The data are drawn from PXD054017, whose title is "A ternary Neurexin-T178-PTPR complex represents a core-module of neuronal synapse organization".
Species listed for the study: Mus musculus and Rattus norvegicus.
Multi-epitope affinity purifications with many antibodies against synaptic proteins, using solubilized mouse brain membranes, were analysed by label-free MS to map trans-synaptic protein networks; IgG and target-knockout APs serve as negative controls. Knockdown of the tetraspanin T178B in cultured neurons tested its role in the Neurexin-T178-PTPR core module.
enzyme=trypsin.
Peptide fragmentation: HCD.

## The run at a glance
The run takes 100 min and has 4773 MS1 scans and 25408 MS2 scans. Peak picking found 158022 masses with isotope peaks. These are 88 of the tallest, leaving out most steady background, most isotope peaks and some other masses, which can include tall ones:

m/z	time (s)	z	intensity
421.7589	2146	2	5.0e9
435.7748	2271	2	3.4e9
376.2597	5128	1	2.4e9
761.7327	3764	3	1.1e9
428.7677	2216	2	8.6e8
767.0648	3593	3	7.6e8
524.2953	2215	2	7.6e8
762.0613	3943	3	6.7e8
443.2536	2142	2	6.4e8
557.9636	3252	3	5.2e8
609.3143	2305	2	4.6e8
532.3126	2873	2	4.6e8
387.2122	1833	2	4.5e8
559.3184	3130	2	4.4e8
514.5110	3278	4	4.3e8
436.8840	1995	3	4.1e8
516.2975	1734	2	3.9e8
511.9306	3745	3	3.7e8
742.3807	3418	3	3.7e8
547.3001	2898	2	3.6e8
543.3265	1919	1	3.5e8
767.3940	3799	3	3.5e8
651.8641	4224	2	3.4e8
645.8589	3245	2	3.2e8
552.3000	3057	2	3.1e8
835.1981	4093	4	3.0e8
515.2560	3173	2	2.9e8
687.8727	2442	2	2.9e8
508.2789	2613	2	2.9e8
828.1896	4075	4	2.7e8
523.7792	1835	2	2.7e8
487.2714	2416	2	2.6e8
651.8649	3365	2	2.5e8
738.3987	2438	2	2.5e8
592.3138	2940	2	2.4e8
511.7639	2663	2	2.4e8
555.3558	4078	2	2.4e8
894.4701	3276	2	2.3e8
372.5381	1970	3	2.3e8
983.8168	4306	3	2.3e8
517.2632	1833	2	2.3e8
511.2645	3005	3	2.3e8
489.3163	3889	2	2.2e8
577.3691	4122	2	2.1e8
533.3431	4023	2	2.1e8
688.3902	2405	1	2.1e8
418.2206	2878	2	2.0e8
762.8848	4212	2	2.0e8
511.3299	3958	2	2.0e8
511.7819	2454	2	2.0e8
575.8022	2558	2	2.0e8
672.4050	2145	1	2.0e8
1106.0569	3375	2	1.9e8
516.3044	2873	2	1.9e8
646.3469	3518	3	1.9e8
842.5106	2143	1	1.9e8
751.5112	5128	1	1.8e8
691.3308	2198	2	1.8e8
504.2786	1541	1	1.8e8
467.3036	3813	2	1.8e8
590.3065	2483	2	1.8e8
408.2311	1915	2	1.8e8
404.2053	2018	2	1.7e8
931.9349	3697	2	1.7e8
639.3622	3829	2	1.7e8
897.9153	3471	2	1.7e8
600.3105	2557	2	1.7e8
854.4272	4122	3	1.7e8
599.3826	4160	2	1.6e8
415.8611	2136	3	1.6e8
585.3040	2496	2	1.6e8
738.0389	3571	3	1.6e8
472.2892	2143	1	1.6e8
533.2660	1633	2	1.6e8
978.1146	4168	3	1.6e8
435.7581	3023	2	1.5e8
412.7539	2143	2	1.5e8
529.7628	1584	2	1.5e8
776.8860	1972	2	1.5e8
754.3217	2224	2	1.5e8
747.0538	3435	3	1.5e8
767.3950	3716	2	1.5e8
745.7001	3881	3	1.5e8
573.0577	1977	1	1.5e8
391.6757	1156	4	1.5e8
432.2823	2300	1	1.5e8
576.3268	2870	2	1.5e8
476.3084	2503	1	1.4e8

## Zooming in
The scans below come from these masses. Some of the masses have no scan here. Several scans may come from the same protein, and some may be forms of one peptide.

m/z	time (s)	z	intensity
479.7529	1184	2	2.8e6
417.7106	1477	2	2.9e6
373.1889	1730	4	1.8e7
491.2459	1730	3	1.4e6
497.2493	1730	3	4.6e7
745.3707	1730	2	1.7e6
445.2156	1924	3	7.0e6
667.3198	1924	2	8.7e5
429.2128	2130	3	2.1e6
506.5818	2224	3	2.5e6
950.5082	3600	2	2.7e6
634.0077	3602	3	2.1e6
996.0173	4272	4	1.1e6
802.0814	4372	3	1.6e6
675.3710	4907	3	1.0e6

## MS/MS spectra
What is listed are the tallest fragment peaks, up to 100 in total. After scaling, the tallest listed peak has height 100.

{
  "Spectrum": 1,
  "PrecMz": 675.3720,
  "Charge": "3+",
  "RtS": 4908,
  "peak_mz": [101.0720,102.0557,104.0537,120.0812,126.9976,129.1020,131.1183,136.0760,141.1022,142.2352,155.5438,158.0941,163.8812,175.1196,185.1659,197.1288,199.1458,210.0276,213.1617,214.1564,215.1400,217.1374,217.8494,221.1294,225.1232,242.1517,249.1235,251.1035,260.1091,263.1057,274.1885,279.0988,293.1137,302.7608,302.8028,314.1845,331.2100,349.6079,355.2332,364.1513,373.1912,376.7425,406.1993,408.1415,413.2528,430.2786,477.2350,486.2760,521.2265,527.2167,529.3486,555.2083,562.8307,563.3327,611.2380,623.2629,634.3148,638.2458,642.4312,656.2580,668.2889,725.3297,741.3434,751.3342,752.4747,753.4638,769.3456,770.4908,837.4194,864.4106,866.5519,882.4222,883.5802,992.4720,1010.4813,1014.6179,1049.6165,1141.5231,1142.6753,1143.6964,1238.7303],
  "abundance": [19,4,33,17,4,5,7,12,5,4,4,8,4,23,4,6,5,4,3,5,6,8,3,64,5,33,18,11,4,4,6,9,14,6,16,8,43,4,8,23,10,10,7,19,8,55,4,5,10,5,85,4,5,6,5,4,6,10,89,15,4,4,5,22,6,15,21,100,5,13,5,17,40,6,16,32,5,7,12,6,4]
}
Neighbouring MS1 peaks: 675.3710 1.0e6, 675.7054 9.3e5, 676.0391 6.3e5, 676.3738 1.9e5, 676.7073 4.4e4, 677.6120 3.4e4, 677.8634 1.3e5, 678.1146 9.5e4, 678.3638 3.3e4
Match: TFDYELLQMLQIVVGVR (almost certain, 99%)
Source protein: Protocadherin gamma-C5 (Pcdhgc5, C6JUM5, Rattus norvegicus)
Ion assignments: 101.0720: Imm-Q | 102.0557: Imm-E | 104.0537: Imm-M | 120.0812: Imm-F | 136.0760: Imm-Y | 158.0941: y1-NH3 | 175.1196: y1 | 185.1659: internal IV-CO | 199.1458: internal VV | 213.1617: internal IV | 214.1564: internal LQ-CO | 221.1294: a2 | 242.1517: internal LQ | 249.1235: b2 | 251.1035: internal DY-CO | 260.1091: internal QM | 263.1057: internal FD | 274.1885: y2 | 279.0988: internal DY | 293.1137: internal YE | 314.1845: y3-NH3 | 331.2100: y3 | 355.2332: internal LLQ | 364.1513: b3 | 373.1912: internal LQM | 406.1993: internal YEL | 408.1415: internal DYE | 413.2528: y4-NH3 | 430.2786: y4 | 486.2760: internal LLQM | 521.2265: internal DYEL | 527.2167: b4 | 529.3486: y5 | 555.2083: internal FDYE | 563.3327: y10-NH3++ | 638.2458: b5-H2O | 642.4312: y6 | 656.2580: b5 | 741.3434: a6 | 751.3342: b6-H2O | 753.4638: y7-NH3 | 769.3456: b6 | 770.4908: y7 | 864.4106: b7-H2O | 866.5519: y8-NH3 | 882.4222: b7 | 883.5802: y8 | 992.4720: b8-H2O | 1010.4813: b8 | 1014.6179: y9 | 1141.5231: b9 | 1142.6753: y10 | 1238.7303: y11-NH3

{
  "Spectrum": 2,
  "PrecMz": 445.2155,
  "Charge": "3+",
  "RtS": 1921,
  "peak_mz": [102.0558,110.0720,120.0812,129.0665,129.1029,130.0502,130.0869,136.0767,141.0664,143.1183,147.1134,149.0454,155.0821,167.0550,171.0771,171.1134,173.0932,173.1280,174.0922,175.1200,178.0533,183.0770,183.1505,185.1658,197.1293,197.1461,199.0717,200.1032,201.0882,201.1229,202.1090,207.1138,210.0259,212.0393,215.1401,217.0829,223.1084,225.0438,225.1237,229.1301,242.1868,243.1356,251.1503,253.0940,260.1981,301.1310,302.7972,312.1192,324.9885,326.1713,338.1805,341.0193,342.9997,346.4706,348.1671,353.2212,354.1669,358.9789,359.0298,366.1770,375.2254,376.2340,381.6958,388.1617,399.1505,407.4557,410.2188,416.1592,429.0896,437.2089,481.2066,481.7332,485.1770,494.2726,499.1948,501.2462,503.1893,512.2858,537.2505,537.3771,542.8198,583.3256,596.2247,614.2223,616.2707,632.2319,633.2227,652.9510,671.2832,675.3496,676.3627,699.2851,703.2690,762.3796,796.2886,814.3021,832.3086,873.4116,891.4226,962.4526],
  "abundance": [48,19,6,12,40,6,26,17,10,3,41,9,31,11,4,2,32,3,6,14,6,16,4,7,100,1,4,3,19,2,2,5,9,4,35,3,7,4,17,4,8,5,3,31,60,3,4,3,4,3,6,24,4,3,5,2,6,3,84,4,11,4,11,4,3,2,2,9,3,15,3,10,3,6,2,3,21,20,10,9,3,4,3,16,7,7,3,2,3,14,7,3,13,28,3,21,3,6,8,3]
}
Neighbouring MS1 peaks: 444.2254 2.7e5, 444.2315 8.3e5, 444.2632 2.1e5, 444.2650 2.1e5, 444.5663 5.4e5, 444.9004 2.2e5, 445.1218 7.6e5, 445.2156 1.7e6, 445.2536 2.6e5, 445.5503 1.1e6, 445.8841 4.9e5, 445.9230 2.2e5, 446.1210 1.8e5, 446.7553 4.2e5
Match: ELEAESYHDIK (almost certain, 99%)
Source protein: Spectrin beta chain (Sptbn1, A6JQC5, Rattus norvegicus)
Ion assignments: 102.0558: a1 | 110.0720: Imm-H | 129.1029: y1-H2O | 130.0869: y1-NH3 | 136.0767: Imm-Y | 147.1134: y1 | 215.1401: a2 | 225.1237: b2-H2O | 242.1868: y2-H2O | 243.1356: b2 | 260.1981: y2 | 338.1805: y5++ | 354.1669: b3-H2O | 366.1770: internal HDI | 375.2254: y3 | 381.6958: y6++ | 388.1617: internal SYH | 416.1592: internal YHD | 437.2089: y7-H2O++ | 481.7332: y8++ | 494.2726: y4-H2O | 503.1893: internal SYHD | 512.2858: y4 | 537.2505: y9-H2O++ | 675.3496: y5 | 762.3796: y6 | 873.4116: y7-H2O | 891.4226: y7 | 962.4526: y8

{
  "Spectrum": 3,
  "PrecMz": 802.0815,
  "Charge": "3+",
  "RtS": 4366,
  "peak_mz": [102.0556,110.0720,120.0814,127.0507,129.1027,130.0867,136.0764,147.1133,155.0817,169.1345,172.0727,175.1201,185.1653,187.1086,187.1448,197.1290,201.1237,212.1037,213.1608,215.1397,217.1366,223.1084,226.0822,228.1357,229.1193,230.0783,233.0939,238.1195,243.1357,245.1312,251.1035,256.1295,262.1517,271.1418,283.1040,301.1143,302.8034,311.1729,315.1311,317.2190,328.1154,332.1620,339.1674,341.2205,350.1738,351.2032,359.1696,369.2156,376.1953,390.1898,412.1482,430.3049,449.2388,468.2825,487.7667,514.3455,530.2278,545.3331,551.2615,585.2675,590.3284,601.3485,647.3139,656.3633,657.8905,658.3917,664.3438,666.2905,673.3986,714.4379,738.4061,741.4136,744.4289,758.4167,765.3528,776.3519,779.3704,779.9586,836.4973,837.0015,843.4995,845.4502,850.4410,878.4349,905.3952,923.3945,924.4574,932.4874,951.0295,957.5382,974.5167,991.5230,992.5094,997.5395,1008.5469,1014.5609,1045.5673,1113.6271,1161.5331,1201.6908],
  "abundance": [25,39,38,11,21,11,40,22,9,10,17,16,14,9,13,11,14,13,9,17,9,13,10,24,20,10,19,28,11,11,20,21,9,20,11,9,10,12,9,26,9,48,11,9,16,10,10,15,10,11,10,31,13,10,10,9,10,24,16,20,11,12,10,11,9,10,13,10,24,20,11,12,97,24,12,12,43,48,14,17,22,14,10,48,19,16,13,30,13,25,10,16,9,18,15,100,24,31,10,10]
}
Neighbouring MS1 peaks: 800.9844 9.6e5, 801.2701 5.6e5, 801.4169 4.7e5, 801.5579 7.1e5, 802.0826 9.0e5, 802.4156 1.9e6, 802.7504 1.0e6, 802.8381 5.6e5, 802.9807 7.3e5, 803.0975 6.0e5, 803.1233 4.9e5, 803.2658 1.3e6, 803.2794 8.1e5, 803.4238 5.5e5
Match: YSVVEESEPGTLVGNVAQDLGLK (almost certain, 99%)
Source protein: Protocadherin gamma-C5 (Pcdhgc5, C6JUM5, Rattus norvegicus)
Ion assignments: 102.0556: Imm-E | 129.1027: y1-H2O | 130.0867: y1-NH3 | 136.0764: Imm-Y | 147.1133: y1 | 223.1084: a2 | 233.0939: b2-H2O | 238.1195: internal PGT-H2O | 251.1035: b2 | 256.1295: internal PGT | 271.1418: internal VGN | 315.1311: internal AQD | 317.2190: y3 | 332.1620: b3-H2O | 350.1738: b3 | 369.2156: internal PGTL | 430.3049: y4 | 449.2388: b4 | 468.2825: internal PGTLV | 545.3331: y5 | 656.3633: y6-NH3 | 673.3986: y6 | 741.4136: y15++ | 744.4289: y7 | 776.3519: b7-H2O | 843.4995: y8 | 905.3952: b8-H2O | 923.3945: b8 | 957.5382: y9 | 997.5395: y10-NH3 | 1014.5609: y10 | 1113.6271: y11

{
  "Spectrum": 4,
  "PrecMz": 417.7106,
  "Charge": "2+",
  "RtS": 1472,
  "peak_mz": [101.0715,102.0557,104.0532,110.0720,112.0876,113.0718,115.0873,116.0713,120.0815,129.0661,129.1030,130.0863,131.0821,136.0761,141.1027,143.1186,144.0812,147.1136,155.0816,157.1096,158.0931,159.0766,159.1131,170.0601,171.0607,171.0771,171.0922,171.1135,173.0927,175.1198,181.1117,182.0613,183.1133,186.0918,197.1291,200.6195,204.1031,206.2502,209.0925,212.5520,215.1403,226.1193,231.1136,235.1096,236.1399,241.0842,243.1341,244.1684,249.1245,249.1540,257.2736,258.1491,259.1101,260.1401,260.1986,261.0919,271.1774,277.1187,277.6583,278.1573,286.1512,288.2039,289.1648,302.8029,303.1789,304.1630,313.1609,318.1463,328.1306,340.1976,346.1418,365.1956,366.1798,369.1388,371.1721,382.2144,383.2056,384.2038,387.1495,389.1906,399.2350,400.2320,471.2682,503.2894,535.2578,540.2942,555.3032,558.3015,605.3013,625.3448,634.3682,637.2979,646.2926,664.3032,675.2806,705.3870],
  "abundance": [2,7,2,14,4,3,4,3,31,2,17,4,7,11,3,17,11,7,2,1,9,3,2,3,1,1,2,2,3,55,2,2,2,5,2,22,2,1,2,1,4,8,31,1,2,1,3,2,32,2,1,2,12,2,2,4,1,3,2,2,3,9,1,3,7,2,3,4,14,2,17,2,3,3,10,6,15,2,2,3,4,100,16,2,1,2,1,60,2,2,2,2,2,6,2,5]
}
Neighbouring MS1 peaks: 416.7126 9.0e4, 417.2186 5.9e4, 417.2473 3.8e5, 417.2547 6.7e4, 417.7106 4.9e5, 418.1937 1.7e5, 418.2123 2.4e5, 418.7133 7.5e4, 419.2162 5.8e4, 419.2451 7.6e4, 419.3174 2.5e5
Match: EFSAPQR (almost certain, 98%)
Source protein: Protocadherin gamma-C5 (Pcdhgc5, C6JUM5, Rattus norvegicus)
Ion assignments: 101.0715: Imm-Q | 102.0557: a1 | 112.0876: Imm-R-NH3 | 120.0815: Imm-F | 131.0821: internal SA-CO | 157.1096: y1-H2O | 158.0931: y1-NH3 | 159.0766: internal SA | 175.1198: y1 | 226.1193: internal PQ | 235.1096: internal FS | 236.1399: y4++ | 249.1245: a2 | 259.1101: b2-H2O | 277.1187: b2 | 286.1512: y2-NH3 | 303.1789: y2 | 346.1418: b3-H2O | 383.2056: y3-NH3 | 400.2320: y3 | 471.2682: y4 | 540.2942: y5-H2O | 558.3015: y5

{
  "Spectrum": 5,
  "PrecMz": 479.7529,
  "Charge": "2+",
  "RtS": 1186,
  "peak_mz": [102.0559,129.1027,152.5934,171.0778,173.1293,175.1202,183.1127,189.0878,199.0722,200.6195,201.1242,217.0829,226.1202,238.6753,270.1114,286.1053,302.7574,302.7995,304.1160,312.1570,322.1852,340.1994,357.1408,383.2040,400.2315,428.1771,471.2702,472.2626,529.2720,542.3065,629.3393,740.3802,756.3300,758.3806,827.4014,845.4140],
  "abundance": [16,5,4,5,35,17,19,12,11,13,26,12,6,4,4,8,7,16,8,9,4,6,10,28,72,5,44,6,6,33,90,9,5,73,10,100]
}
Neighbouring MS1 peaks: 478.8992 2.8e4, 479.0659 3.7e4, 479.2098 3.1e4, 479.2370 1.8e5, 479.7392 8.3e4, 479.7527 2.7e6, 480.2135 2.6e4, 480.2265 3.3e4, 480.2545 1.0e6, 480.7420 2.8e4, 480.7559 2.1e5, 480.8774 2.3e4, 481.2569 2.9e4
Match: ISESAAPGAR (almost certain, 99%)
Source protein: Protocadherin gamma-C5 (Pcdhgc5, C6JUM5, Rattus norvegicus)
Ion assignments: 102.0559: Imm-E | 173.1293: a2 | 175.1202: y1 | 183.1127: b2-H2O | 189.0878: internal SE-CO | 199.0722: internal SE-H2O | 201.1242: b2 | 217.0829: internal SE | 226.1202: internal APG | 286.1053: internal SES-H2O | 304.1160: internal SES | 312.1570: b3-H2O | 383.2040: y4-NH3 | 400.2315: y4 | 471.2702: y5 | 542.3065: y6 | 629.3393: y7 | 758.3806: y8 | 827.4014: y9-H2O | 845.4140: y9

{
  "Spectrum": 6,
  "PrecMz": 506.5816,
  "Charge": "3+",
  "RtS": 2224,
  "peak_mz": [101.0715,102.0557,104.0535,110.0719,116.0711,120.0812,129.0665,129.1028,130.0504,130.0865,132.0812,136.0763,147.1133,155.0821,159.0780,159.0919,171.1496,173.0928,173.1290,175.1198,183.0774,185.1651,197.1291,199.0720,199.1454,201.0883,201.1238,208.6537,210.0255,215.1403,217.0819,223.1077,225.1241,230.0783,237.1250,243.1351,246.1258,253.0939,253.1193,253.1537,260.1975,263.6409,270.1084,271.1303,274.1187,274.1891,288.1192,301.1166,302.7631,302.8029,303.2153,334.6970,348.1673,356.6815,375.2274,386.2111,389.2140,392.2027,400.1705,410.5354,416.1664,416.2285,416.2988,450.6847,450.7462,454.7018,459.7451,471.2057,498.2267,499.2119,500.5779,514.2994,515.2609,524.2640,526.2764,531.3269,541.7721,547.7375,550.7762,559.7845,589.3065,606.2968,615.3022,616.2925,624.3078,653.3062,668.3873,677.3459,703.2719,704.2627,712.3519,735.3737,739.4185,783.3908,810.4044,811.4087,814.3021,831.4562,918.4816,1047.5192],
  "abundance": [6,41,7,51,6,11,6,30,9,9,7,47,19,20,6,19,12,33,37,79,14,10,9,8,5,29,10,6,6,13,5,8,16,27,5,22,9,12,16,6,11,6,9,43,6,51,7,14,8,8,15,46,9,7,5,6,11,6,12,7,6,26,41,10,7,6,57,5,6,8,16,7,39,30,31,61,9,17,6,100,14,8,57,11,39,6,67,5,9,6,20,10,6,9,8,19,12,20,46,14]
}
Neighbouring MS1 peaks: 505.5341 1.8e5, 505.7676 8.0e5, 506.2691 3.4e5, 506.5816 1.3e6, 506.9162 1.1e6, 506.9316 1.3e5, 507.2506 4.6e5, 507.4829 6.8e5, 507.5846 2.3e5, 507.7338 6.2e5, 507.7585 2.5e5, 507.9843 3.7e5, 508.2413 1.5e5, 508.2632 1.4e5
Match: [+27.9949]-ELEAESYHDIKR (more likely than not, 80%)
Source protein: Spectrin beta chain (Sptbn1, A6JQC5, Rattus norvegicus), if the peptide is right
Ion assignments: 102.0557: Imm-E | 110.0719: Imm-H | 130.0504: a1 | 136.0763: Imm-Y | 173.0928: internal EA-CO | 175.1198: y1 | 183.0774: internal EA-H2O | 199.0720: internal ES-H2O | 201.0883: internal EA | 208.6537: y3++ | 217.0819: internal ES | 243.1351: a2 | 253.0939: internal HD | 253.1193: b2-H2O | 270.1084: internal AES-H2O | 271.1303: b2 | 288.1192: internal AES | 303.2153: y2 | 334.6970: y5++ | 400.1705: b3 | 416.2285: y6++ | 416.2988: y3 | 459.7451: y7++ | 471.2057: b4 | 500.5779: prec-H2O+++ | 514.2994: y4-NH3 | 515.2609: y8-H2O++ | 524.2640: y8++ | 531.3269: y4 | 550.7762: y9-H2O++ | 559.7845: y9++ | 615.3022: y10-H2O++ | 624.3078: y10++ | 668.3873: y5 | 831.4562: y6 | 918.4816: y7 | 1047.5192: y8

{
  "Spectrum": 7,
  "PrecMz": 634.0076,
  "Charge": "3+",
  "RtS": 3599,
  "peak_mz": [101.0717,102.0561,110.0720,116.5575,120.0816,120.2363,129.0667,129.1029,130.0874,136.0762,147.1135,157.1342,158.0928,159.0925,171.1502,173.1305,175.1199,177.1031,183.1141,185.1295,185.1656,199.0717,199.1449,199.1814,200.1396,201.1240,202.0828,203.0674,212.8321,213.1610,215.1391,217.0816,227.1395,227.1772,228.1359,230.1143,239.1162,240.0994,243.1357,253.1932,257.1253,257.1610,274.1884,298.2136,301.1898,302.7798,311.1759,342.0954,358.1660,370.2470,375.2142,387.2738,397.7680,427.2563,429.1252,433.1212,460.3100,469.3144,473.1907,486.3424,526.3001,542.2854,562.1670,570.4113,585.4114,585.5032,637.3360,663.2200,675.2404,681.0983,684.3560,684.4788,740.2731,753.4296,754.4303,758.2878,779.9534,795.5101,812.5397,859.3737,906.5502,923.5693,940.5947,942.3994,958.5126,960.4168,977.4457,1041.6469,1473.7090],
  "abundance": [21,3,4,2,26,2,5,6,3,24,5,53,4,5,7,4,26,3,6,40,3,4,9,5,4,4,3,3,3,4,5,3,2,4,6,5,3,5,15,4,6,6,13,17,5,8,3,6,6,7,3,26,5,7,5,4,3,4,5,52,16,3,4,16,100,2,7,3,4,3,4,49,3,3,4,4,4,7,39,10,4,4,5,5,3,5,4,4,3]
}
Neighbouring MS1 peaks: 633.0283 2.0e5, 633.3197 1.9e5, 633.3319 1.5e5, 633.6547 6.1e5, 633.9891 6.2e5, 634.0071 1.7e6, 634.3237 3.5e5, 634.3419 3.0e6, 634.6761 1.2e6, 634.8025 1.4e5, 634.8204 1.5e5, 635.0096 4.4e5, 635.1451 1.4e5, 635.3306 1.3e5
Match: ALLEDDSDTQQVVVLVR (almost certain, 99%)
Source protein: Protocadherin gamma-C5 (Pcdhgc5, C6JUM5, Rattus norvegicus)
Ion assignments: 101.0717: Imm-Q | 102.0561: Imm-E | 157.1342: a2 | 158.0928: y1-NH3 | 171.1502: internal VV-CO | 175.1199: y1 | 185.1295: b2 | 185.1656: internal VL-CO | 199.0717: internal DT-H2O | 199.1449: internal VV | 199.1814: internal LL-CO | 200.1396: internal QV-CO | 203.0674: internal DS | 213.1610: internal VL | 215.1391: internal LE-CO | 217.0816: internal DT | 227.1772: internal LL | 228.1359: internal QV | 230.1143: internal TQ | 243.1357: internal LE | 257.1253: internal QQ | 257.1610: y2-NH3 | 274.1884: y2 | 298.2136: b3 | 370.2470: y3-NH3 | 387.2738: y3 | 427.2563: b4 | 433.1212: internal DDSD | 469.3144: y4-NH3 | 473.1907: internal LEDD | 486.3424: y4 | 542.2854: b5 | 585.4114: y5 | 684.4788: y6 | 795.5101: y7-NH3 | 812.5397: y7 | 859.3737: b8 | 923.5693: y8-NH3 | 940.5947: y8 | 960.4168: b9 | 1041.6469: y9

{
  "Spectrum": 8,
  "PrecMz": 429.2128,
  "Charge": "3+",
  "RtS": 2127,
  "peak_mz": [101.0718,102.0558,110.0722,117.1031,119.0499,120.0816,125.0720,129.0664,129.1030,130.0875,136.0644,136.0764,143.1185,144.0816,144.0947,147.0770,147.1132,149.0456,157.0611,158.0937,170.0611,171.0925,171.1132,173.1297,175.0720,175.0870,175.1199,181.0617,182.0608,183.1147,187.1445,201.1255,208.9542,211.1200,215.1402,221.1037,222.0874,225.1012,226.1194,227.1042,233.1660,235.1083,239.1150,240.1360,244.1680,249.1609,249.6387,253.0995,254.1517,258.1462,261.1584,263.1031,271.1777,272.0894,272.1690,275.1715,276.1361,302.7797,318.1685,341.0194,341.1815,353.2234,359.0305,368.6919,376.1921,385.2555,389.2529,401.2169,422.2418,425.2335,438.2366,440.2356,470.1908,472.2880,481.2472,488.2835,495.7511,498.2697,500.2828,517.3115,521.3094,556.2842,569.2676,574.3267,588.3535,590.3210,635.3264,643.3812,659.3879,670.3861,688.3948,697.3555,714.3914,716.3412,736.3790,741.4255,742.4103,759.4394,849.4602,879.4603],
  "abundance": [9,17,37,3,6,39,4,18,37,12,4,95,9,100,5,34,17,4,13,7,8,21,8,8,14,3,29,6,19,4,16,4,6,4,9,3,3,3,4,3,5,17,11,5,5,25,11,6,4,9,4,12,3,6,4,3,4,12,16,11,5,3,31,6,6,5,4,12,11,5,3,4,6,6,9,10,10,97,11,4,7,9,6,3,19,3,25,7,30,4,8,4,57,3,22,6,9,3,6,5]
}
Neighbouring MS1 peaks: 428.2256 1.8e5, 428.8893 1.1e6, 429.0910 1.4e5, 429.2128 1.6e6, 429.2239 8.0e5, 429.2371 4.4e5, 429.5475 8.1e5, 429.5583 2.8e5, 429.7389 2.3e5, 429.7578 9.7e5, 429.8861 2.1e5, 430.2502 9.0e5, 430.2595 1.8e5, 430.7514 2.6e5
Match: SSDFLTHPPER (almost certain, 99%)
Source protein: Protocadherin gamma-C5 (Pcdhgc5, C6JUM5, Rattus norvegicus)
Ion assignments: 102.0558: Imm-E | 110.0722: Imm-H | 120.0816: Imm-F | 147.0770: a2 | 157.0611: b2-H2O | 158.0937: y1-NH3 | 175.0720: b2 | 175.1199: y1 | 249.6387: y4++ | 272.0894: b3-H2O | 318.1685: y5++ | 368.6919: y6++ | 401.2169: y3 | 425.2335: y7++ | 481.2472: y4-NH3 | 498.2697: y4 | 556.2842: y9++ | 635.3264: y5 | 736.3790: y6 | 849.4602: y7

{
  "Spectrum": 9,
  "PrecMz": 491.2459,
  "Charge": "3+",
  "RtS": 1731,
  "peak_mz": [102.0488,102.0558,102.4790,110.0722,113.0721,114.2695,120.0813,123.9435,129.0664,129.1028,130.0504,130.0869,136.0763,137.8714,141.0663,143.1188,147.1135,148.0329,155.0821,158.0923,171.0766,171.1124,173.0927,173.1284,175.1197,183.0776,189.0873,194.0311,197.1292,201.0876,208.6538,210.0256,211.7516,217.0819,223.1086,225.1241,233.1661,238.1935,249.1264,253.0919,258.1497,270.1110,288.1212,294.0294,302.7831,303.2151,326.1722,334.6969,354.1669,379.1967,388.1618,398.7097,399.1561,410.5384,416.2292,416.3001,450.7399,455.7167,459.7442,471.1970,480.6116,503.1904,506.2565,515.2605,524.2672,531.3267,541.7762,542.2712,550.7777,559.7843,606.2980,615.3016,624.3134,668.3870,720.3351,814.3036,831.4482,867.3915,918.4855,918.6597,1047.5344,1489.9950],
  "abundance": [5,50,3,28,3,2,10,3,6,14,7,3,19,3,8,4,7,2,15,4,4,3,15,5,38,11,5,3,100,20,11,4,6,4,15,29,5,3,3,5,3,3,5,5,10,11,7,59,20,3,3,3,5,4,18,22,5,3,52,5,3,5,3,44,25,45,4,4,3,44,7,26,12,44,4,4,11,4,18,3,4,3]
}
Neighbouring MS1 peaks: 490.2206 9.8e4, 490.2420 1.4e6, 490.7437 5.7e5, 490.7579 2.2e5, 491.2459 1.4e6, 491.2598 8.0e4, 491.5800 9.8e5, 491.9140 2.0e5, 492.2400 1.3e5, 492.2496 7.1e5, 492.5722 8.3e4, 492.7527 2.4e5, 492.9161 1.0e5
Match: [-18.0106]-ELEAESYHDIKR (more likely than not, 70%)
Source protein: Spectrin beta chain (Sptbn1, A6JQC5, Rattus norvegicus), if the peptide is right
Ion assignments: 102.0558: Imm-E | 110.0722: Imm-H | 136.0763: Imm-Y | 158.0923: y1-NH3 | 173.0927: internal EA-CO | 175.1197: y1 | 183.0776: internal EA-H2O | 189.0873: internal ES-CO | 197.1292: a2 | 201.0876: internal EA | 208.6538: y3++ | 217.0819: internal ES | 225.1241: b2 | 253.0919: internal HD | 270.1110: internal AES-H2O | 288.1212: internal AES | 303.2151: y2 | 326.1722: a3 | 334.6969: y5++ | 354.1669: b3 | 388.1618: internal SYH | 416.2292: y6++ | 416.3001: y3 | 450.7399: y7-H2O++ | 459.7442: y7++ | 503.1904: internal SYHD | 515.2605: y8-H2O++ | 524.2672: y8++ | 531.3267: y4 | 550.7777: y9-H2O++ | 559.7843: y9++ | 615.3016: y10-H2O++ | 624.3134: y10++ | 668.3870: y5 | 831.4482: y6 | 918.4855: y7 | 1047.5344: y8

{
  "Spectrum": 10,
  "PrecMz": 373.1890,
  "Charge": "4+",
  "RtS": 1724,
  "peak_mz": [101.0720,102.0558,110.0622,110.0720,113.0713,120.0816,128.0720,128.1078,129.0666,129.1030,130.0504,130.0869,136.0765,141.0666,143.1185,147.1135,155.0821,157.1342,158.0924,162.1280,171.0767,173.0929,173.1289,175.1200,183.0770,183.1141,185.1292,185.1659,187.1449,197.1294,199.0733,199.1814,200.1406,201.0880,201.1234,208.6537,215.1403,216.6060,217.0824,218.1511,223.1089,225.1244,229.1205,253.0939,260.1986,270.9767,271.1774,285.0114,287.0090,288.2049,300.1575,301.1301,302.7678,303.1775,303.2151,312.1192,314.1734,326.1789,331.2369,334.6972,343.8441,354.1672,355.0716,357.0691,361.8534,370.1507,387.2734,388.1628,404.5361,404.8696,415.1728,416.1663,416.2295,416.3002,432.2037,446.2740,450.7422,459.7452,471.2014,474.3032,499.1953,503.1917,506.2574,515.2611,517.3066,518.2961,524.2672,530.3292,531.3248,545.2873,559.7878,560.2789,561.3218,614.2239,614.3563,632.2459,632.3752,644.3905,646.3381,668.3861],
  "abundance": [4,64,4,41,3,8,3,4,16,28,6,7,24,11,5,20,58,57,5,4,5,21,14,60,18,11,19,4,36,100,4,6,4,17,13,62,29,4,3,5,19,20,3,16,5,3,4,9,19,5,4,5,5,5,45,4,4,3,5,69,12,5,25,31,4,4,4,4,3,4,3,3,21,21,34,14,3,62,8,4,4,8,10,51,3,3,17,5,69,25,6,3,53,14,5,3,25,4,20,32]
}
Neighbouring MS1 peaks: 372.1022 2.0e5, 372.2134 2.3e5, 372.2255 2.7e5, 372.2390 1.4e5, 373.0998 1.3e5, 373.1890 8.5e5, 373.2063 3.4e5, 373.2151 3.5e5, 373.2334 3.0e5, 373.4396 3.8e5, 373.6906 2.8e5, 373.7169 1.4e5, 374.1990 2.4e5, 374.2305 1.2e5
Relative to scan 2, the neutral mass is about 156.10 Da heavier. Shifted by that mass, divided by the ion's charge: that scan's y1 to 303.2151 (y2 here), y2 to 416.3002 (y3 here), y3 to 531.3248 (y4 here), y4 to 668.3861 (y5 here), y5++ to 416.2295 (y6++ here).
Match: ELEAESYHDIKR (almost certain, 99%)
Source protein: Spectrin beta chain (Sptbn1, A6JQC5, Rattus norvegicus)
Ion assignments: 102.0558: a1 | 110.0720: Imm-H | 136.0765: Imm-Y | 158.0924: y1-NH3 | 173.0929: internal EA-CO | 175.1200: y1 | 183.0770: internal EA-H2O | 199.0733: internal ES-H2O | 200.1406: y3-NH3++ | 201.0880: internal EA | 201.1234: internal DI-CO | 208.6537: y3++ | 215.1403: a2 | 217.0824: internal ES | 225.1244: b2-H2O | 229.1205: internal DI | 253.0939: internal HD | 301.1301: internal YH | 303.2151: y2 | 314.1734: internal LEA | 334.6972: y5++ | 354.1672: b3-H2O | 370.1507: internal SYH-H2O | 388.1628: internal SYH | 416.2295: y6++ | 416.3002: y3 | 450.7422: y7-H2O++ | 459.7452: y7++ | 471.2014: b8-H2O++ | 503.1917: internal SYHD | 515.2611: y8-H2O++ | 524.2672: y8++ | 531.3248: y4 | 559.7878: y9++ | 668.3861: y5

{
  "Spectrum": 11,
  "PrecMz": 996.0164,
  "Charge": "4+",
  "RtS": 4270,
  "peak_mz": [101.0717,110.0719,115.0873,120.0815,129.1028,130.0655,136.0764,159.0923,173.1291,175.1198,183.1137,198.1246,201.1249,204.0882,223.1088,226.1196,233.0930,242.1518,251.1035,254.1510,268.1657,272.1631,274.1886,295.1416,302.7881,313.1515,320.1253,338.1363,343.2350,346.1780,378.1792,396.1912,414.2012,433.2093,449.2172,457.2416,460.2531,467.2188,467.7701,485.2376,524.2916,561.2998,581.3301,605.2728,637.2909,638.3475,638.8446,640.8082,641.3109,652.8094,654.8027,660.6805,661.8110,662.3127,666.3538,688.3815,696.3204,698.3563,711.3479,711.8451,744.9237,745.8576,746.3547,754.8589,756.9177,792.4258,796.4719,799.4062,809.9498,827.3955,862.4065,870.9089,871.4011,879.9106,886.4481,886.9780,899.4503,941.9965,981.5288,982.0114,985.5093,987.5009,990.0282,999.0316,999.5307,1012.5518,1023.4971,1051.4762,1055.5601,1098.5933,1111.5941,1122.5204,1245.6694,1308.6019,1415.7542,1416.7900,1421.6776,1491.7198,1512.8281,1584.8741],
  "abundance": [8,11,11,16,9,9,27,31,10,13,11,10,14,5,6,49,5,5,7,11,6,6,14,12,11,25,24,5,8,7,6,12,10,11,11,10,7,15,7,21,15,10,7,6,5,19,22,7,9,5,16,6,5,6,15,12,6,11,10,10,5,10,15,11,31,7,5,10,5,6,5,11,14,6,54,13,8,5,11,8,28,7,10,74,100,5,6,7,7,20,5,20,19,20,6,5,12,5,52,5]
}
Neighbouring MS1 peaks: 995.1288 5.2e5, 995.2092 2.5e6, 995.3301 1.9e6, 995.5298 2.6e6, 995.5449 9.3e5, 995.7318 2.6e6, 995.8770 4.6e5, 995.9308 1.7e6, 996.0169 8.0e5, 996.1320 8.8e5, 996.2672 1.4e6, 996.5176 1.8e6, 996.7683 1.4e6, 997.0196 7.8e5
Match: VTAVDADAGHNAWLSYSLLPQSTAPGLFLVSTHTGEVR (almost certain, 99%)
Source protein: Protocadherin gamma-C5 (Pcdhgc5, C6JUM5, Rattus norvegicus)
Ion assignments: 101.0717: Imm-Q | 110.0719: Imm-H | 120.0815: Imm-F | 136.0764: Imm-Y | 159.0923: Imm-W | 173.1291: a2 | 175.1198: y1 | 183.1137: b2-H2O | 198.1246: internal PQ-CO | 201.1249: b2 | 223.1088: internal SY-CO | 226.1196: internal PQ | 233.0930: internal SY-H2O | 251.1035: internal SY | 254.1510: b3-H2O | 268.1657: internal PGL | 272.1631: b3 | 274.1886: y2 | 295.1416: internal PQS-H2O | 313.1515: internal PQS | 320.1253: internal SYS-H2O | 338.1363: internal SYS | 414.2012: internal PQST | 460.2531: y4 | 485.2376: internal PQSTA | 561.2998: y5 | 654.8027: b13++ | 666.3538: y19+++ | 698.3563: y6 | 711.3479: b14++ | 711.8451: b14++ iso1 | 745.8576: b15-H2O++ | 746.3547: b15-NH3++ | 754.8589: b15++ | 756.9177: y14++ | 792.4258: y15++ | 799.4062: y7 | 827.3955: b16-H2O++ | 870.9089: b17-H2O++ | 871.4011: b17-NH3++ | 879.9106: b17++ | 886.4481: y8 | 941.9965: y18-NH3++ | 985.5093: y9 | 990.0282: y19-H2O++ | 999.0316: y19++ | 999.5307: y19++ iso1 | 1051.4762: b11 | 1055.5601: y20++ | 1098.5933: y10 | 1122.5204: b12 | 1245.6694: y11 | 1308.6019: b13 | 1415.7542: y13 | 1421.6776: b14 | 1512.8281: y14

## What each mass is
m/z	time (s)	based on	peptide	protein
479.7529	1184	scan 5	ISESAAPGAR	Pcdhgc5
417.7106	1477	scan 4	EFSAPQR	Pcdhgc5
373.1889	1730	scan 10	ELEAESYHDIKR	Sptbn1
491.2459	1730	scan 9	[-18.0106]-ELEAESYHDIKR (uncertain)	Sptbn1, if the peptide is right
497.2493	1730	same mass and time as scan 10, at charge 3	ELEAESYHDIKR	Sptbn1
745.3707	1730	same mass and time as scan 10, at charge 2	ELEAESYHDIKR	Sptbn1
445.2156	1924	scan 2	ELEAESYHDIK	Sptbn1
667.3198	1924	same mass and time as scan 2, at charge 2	ELEAESYHDIK	Sptbn1
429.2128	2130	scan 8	SSDFLTHPPER	Pcdhgc5
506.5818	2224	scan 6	[+27.9949]-ELEAESYHDIKR (uncertain)	Sptbn1, if the peptide is right
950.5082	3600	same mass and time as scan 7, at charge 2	ALLEDDSDTQQVVVLVR	Pcdhgc5
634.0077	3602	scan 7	ALLEDDSDTQQVVVLVR	Pcdhgc5
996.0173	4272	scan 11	VTAVDADAGHNAWLSYSLLPQSTAPGLFLVSTHTGEVR	Pcdhgc5
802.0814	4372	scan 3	YSVVEESEPGTLVGNVAQDLGLK	Pcdhgc5
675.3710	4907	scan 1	TFDYELLQMLQIVVGVR	Pcdhgc5

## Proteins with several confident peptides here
- Scans 1, 3, 4, 5, 7, 8 and 11: 7 peptides of Protocadherin gamma-C5 (Pcdhgc5, C6JUM5, Rattus norvegicus). These scans cover residues 33-55, 142-151, 521-537, 572-578, 592-629, 633-649 and 677-687 of its 944 residues.
- Scans 2 and 10: 2 peptides of Spectrin beta chain (Sptbn1, A6JQC5, Rattus norvegicus). These scans cover residues 487-498 of its 2363 residues. Scans 6 and 9 may belong here too.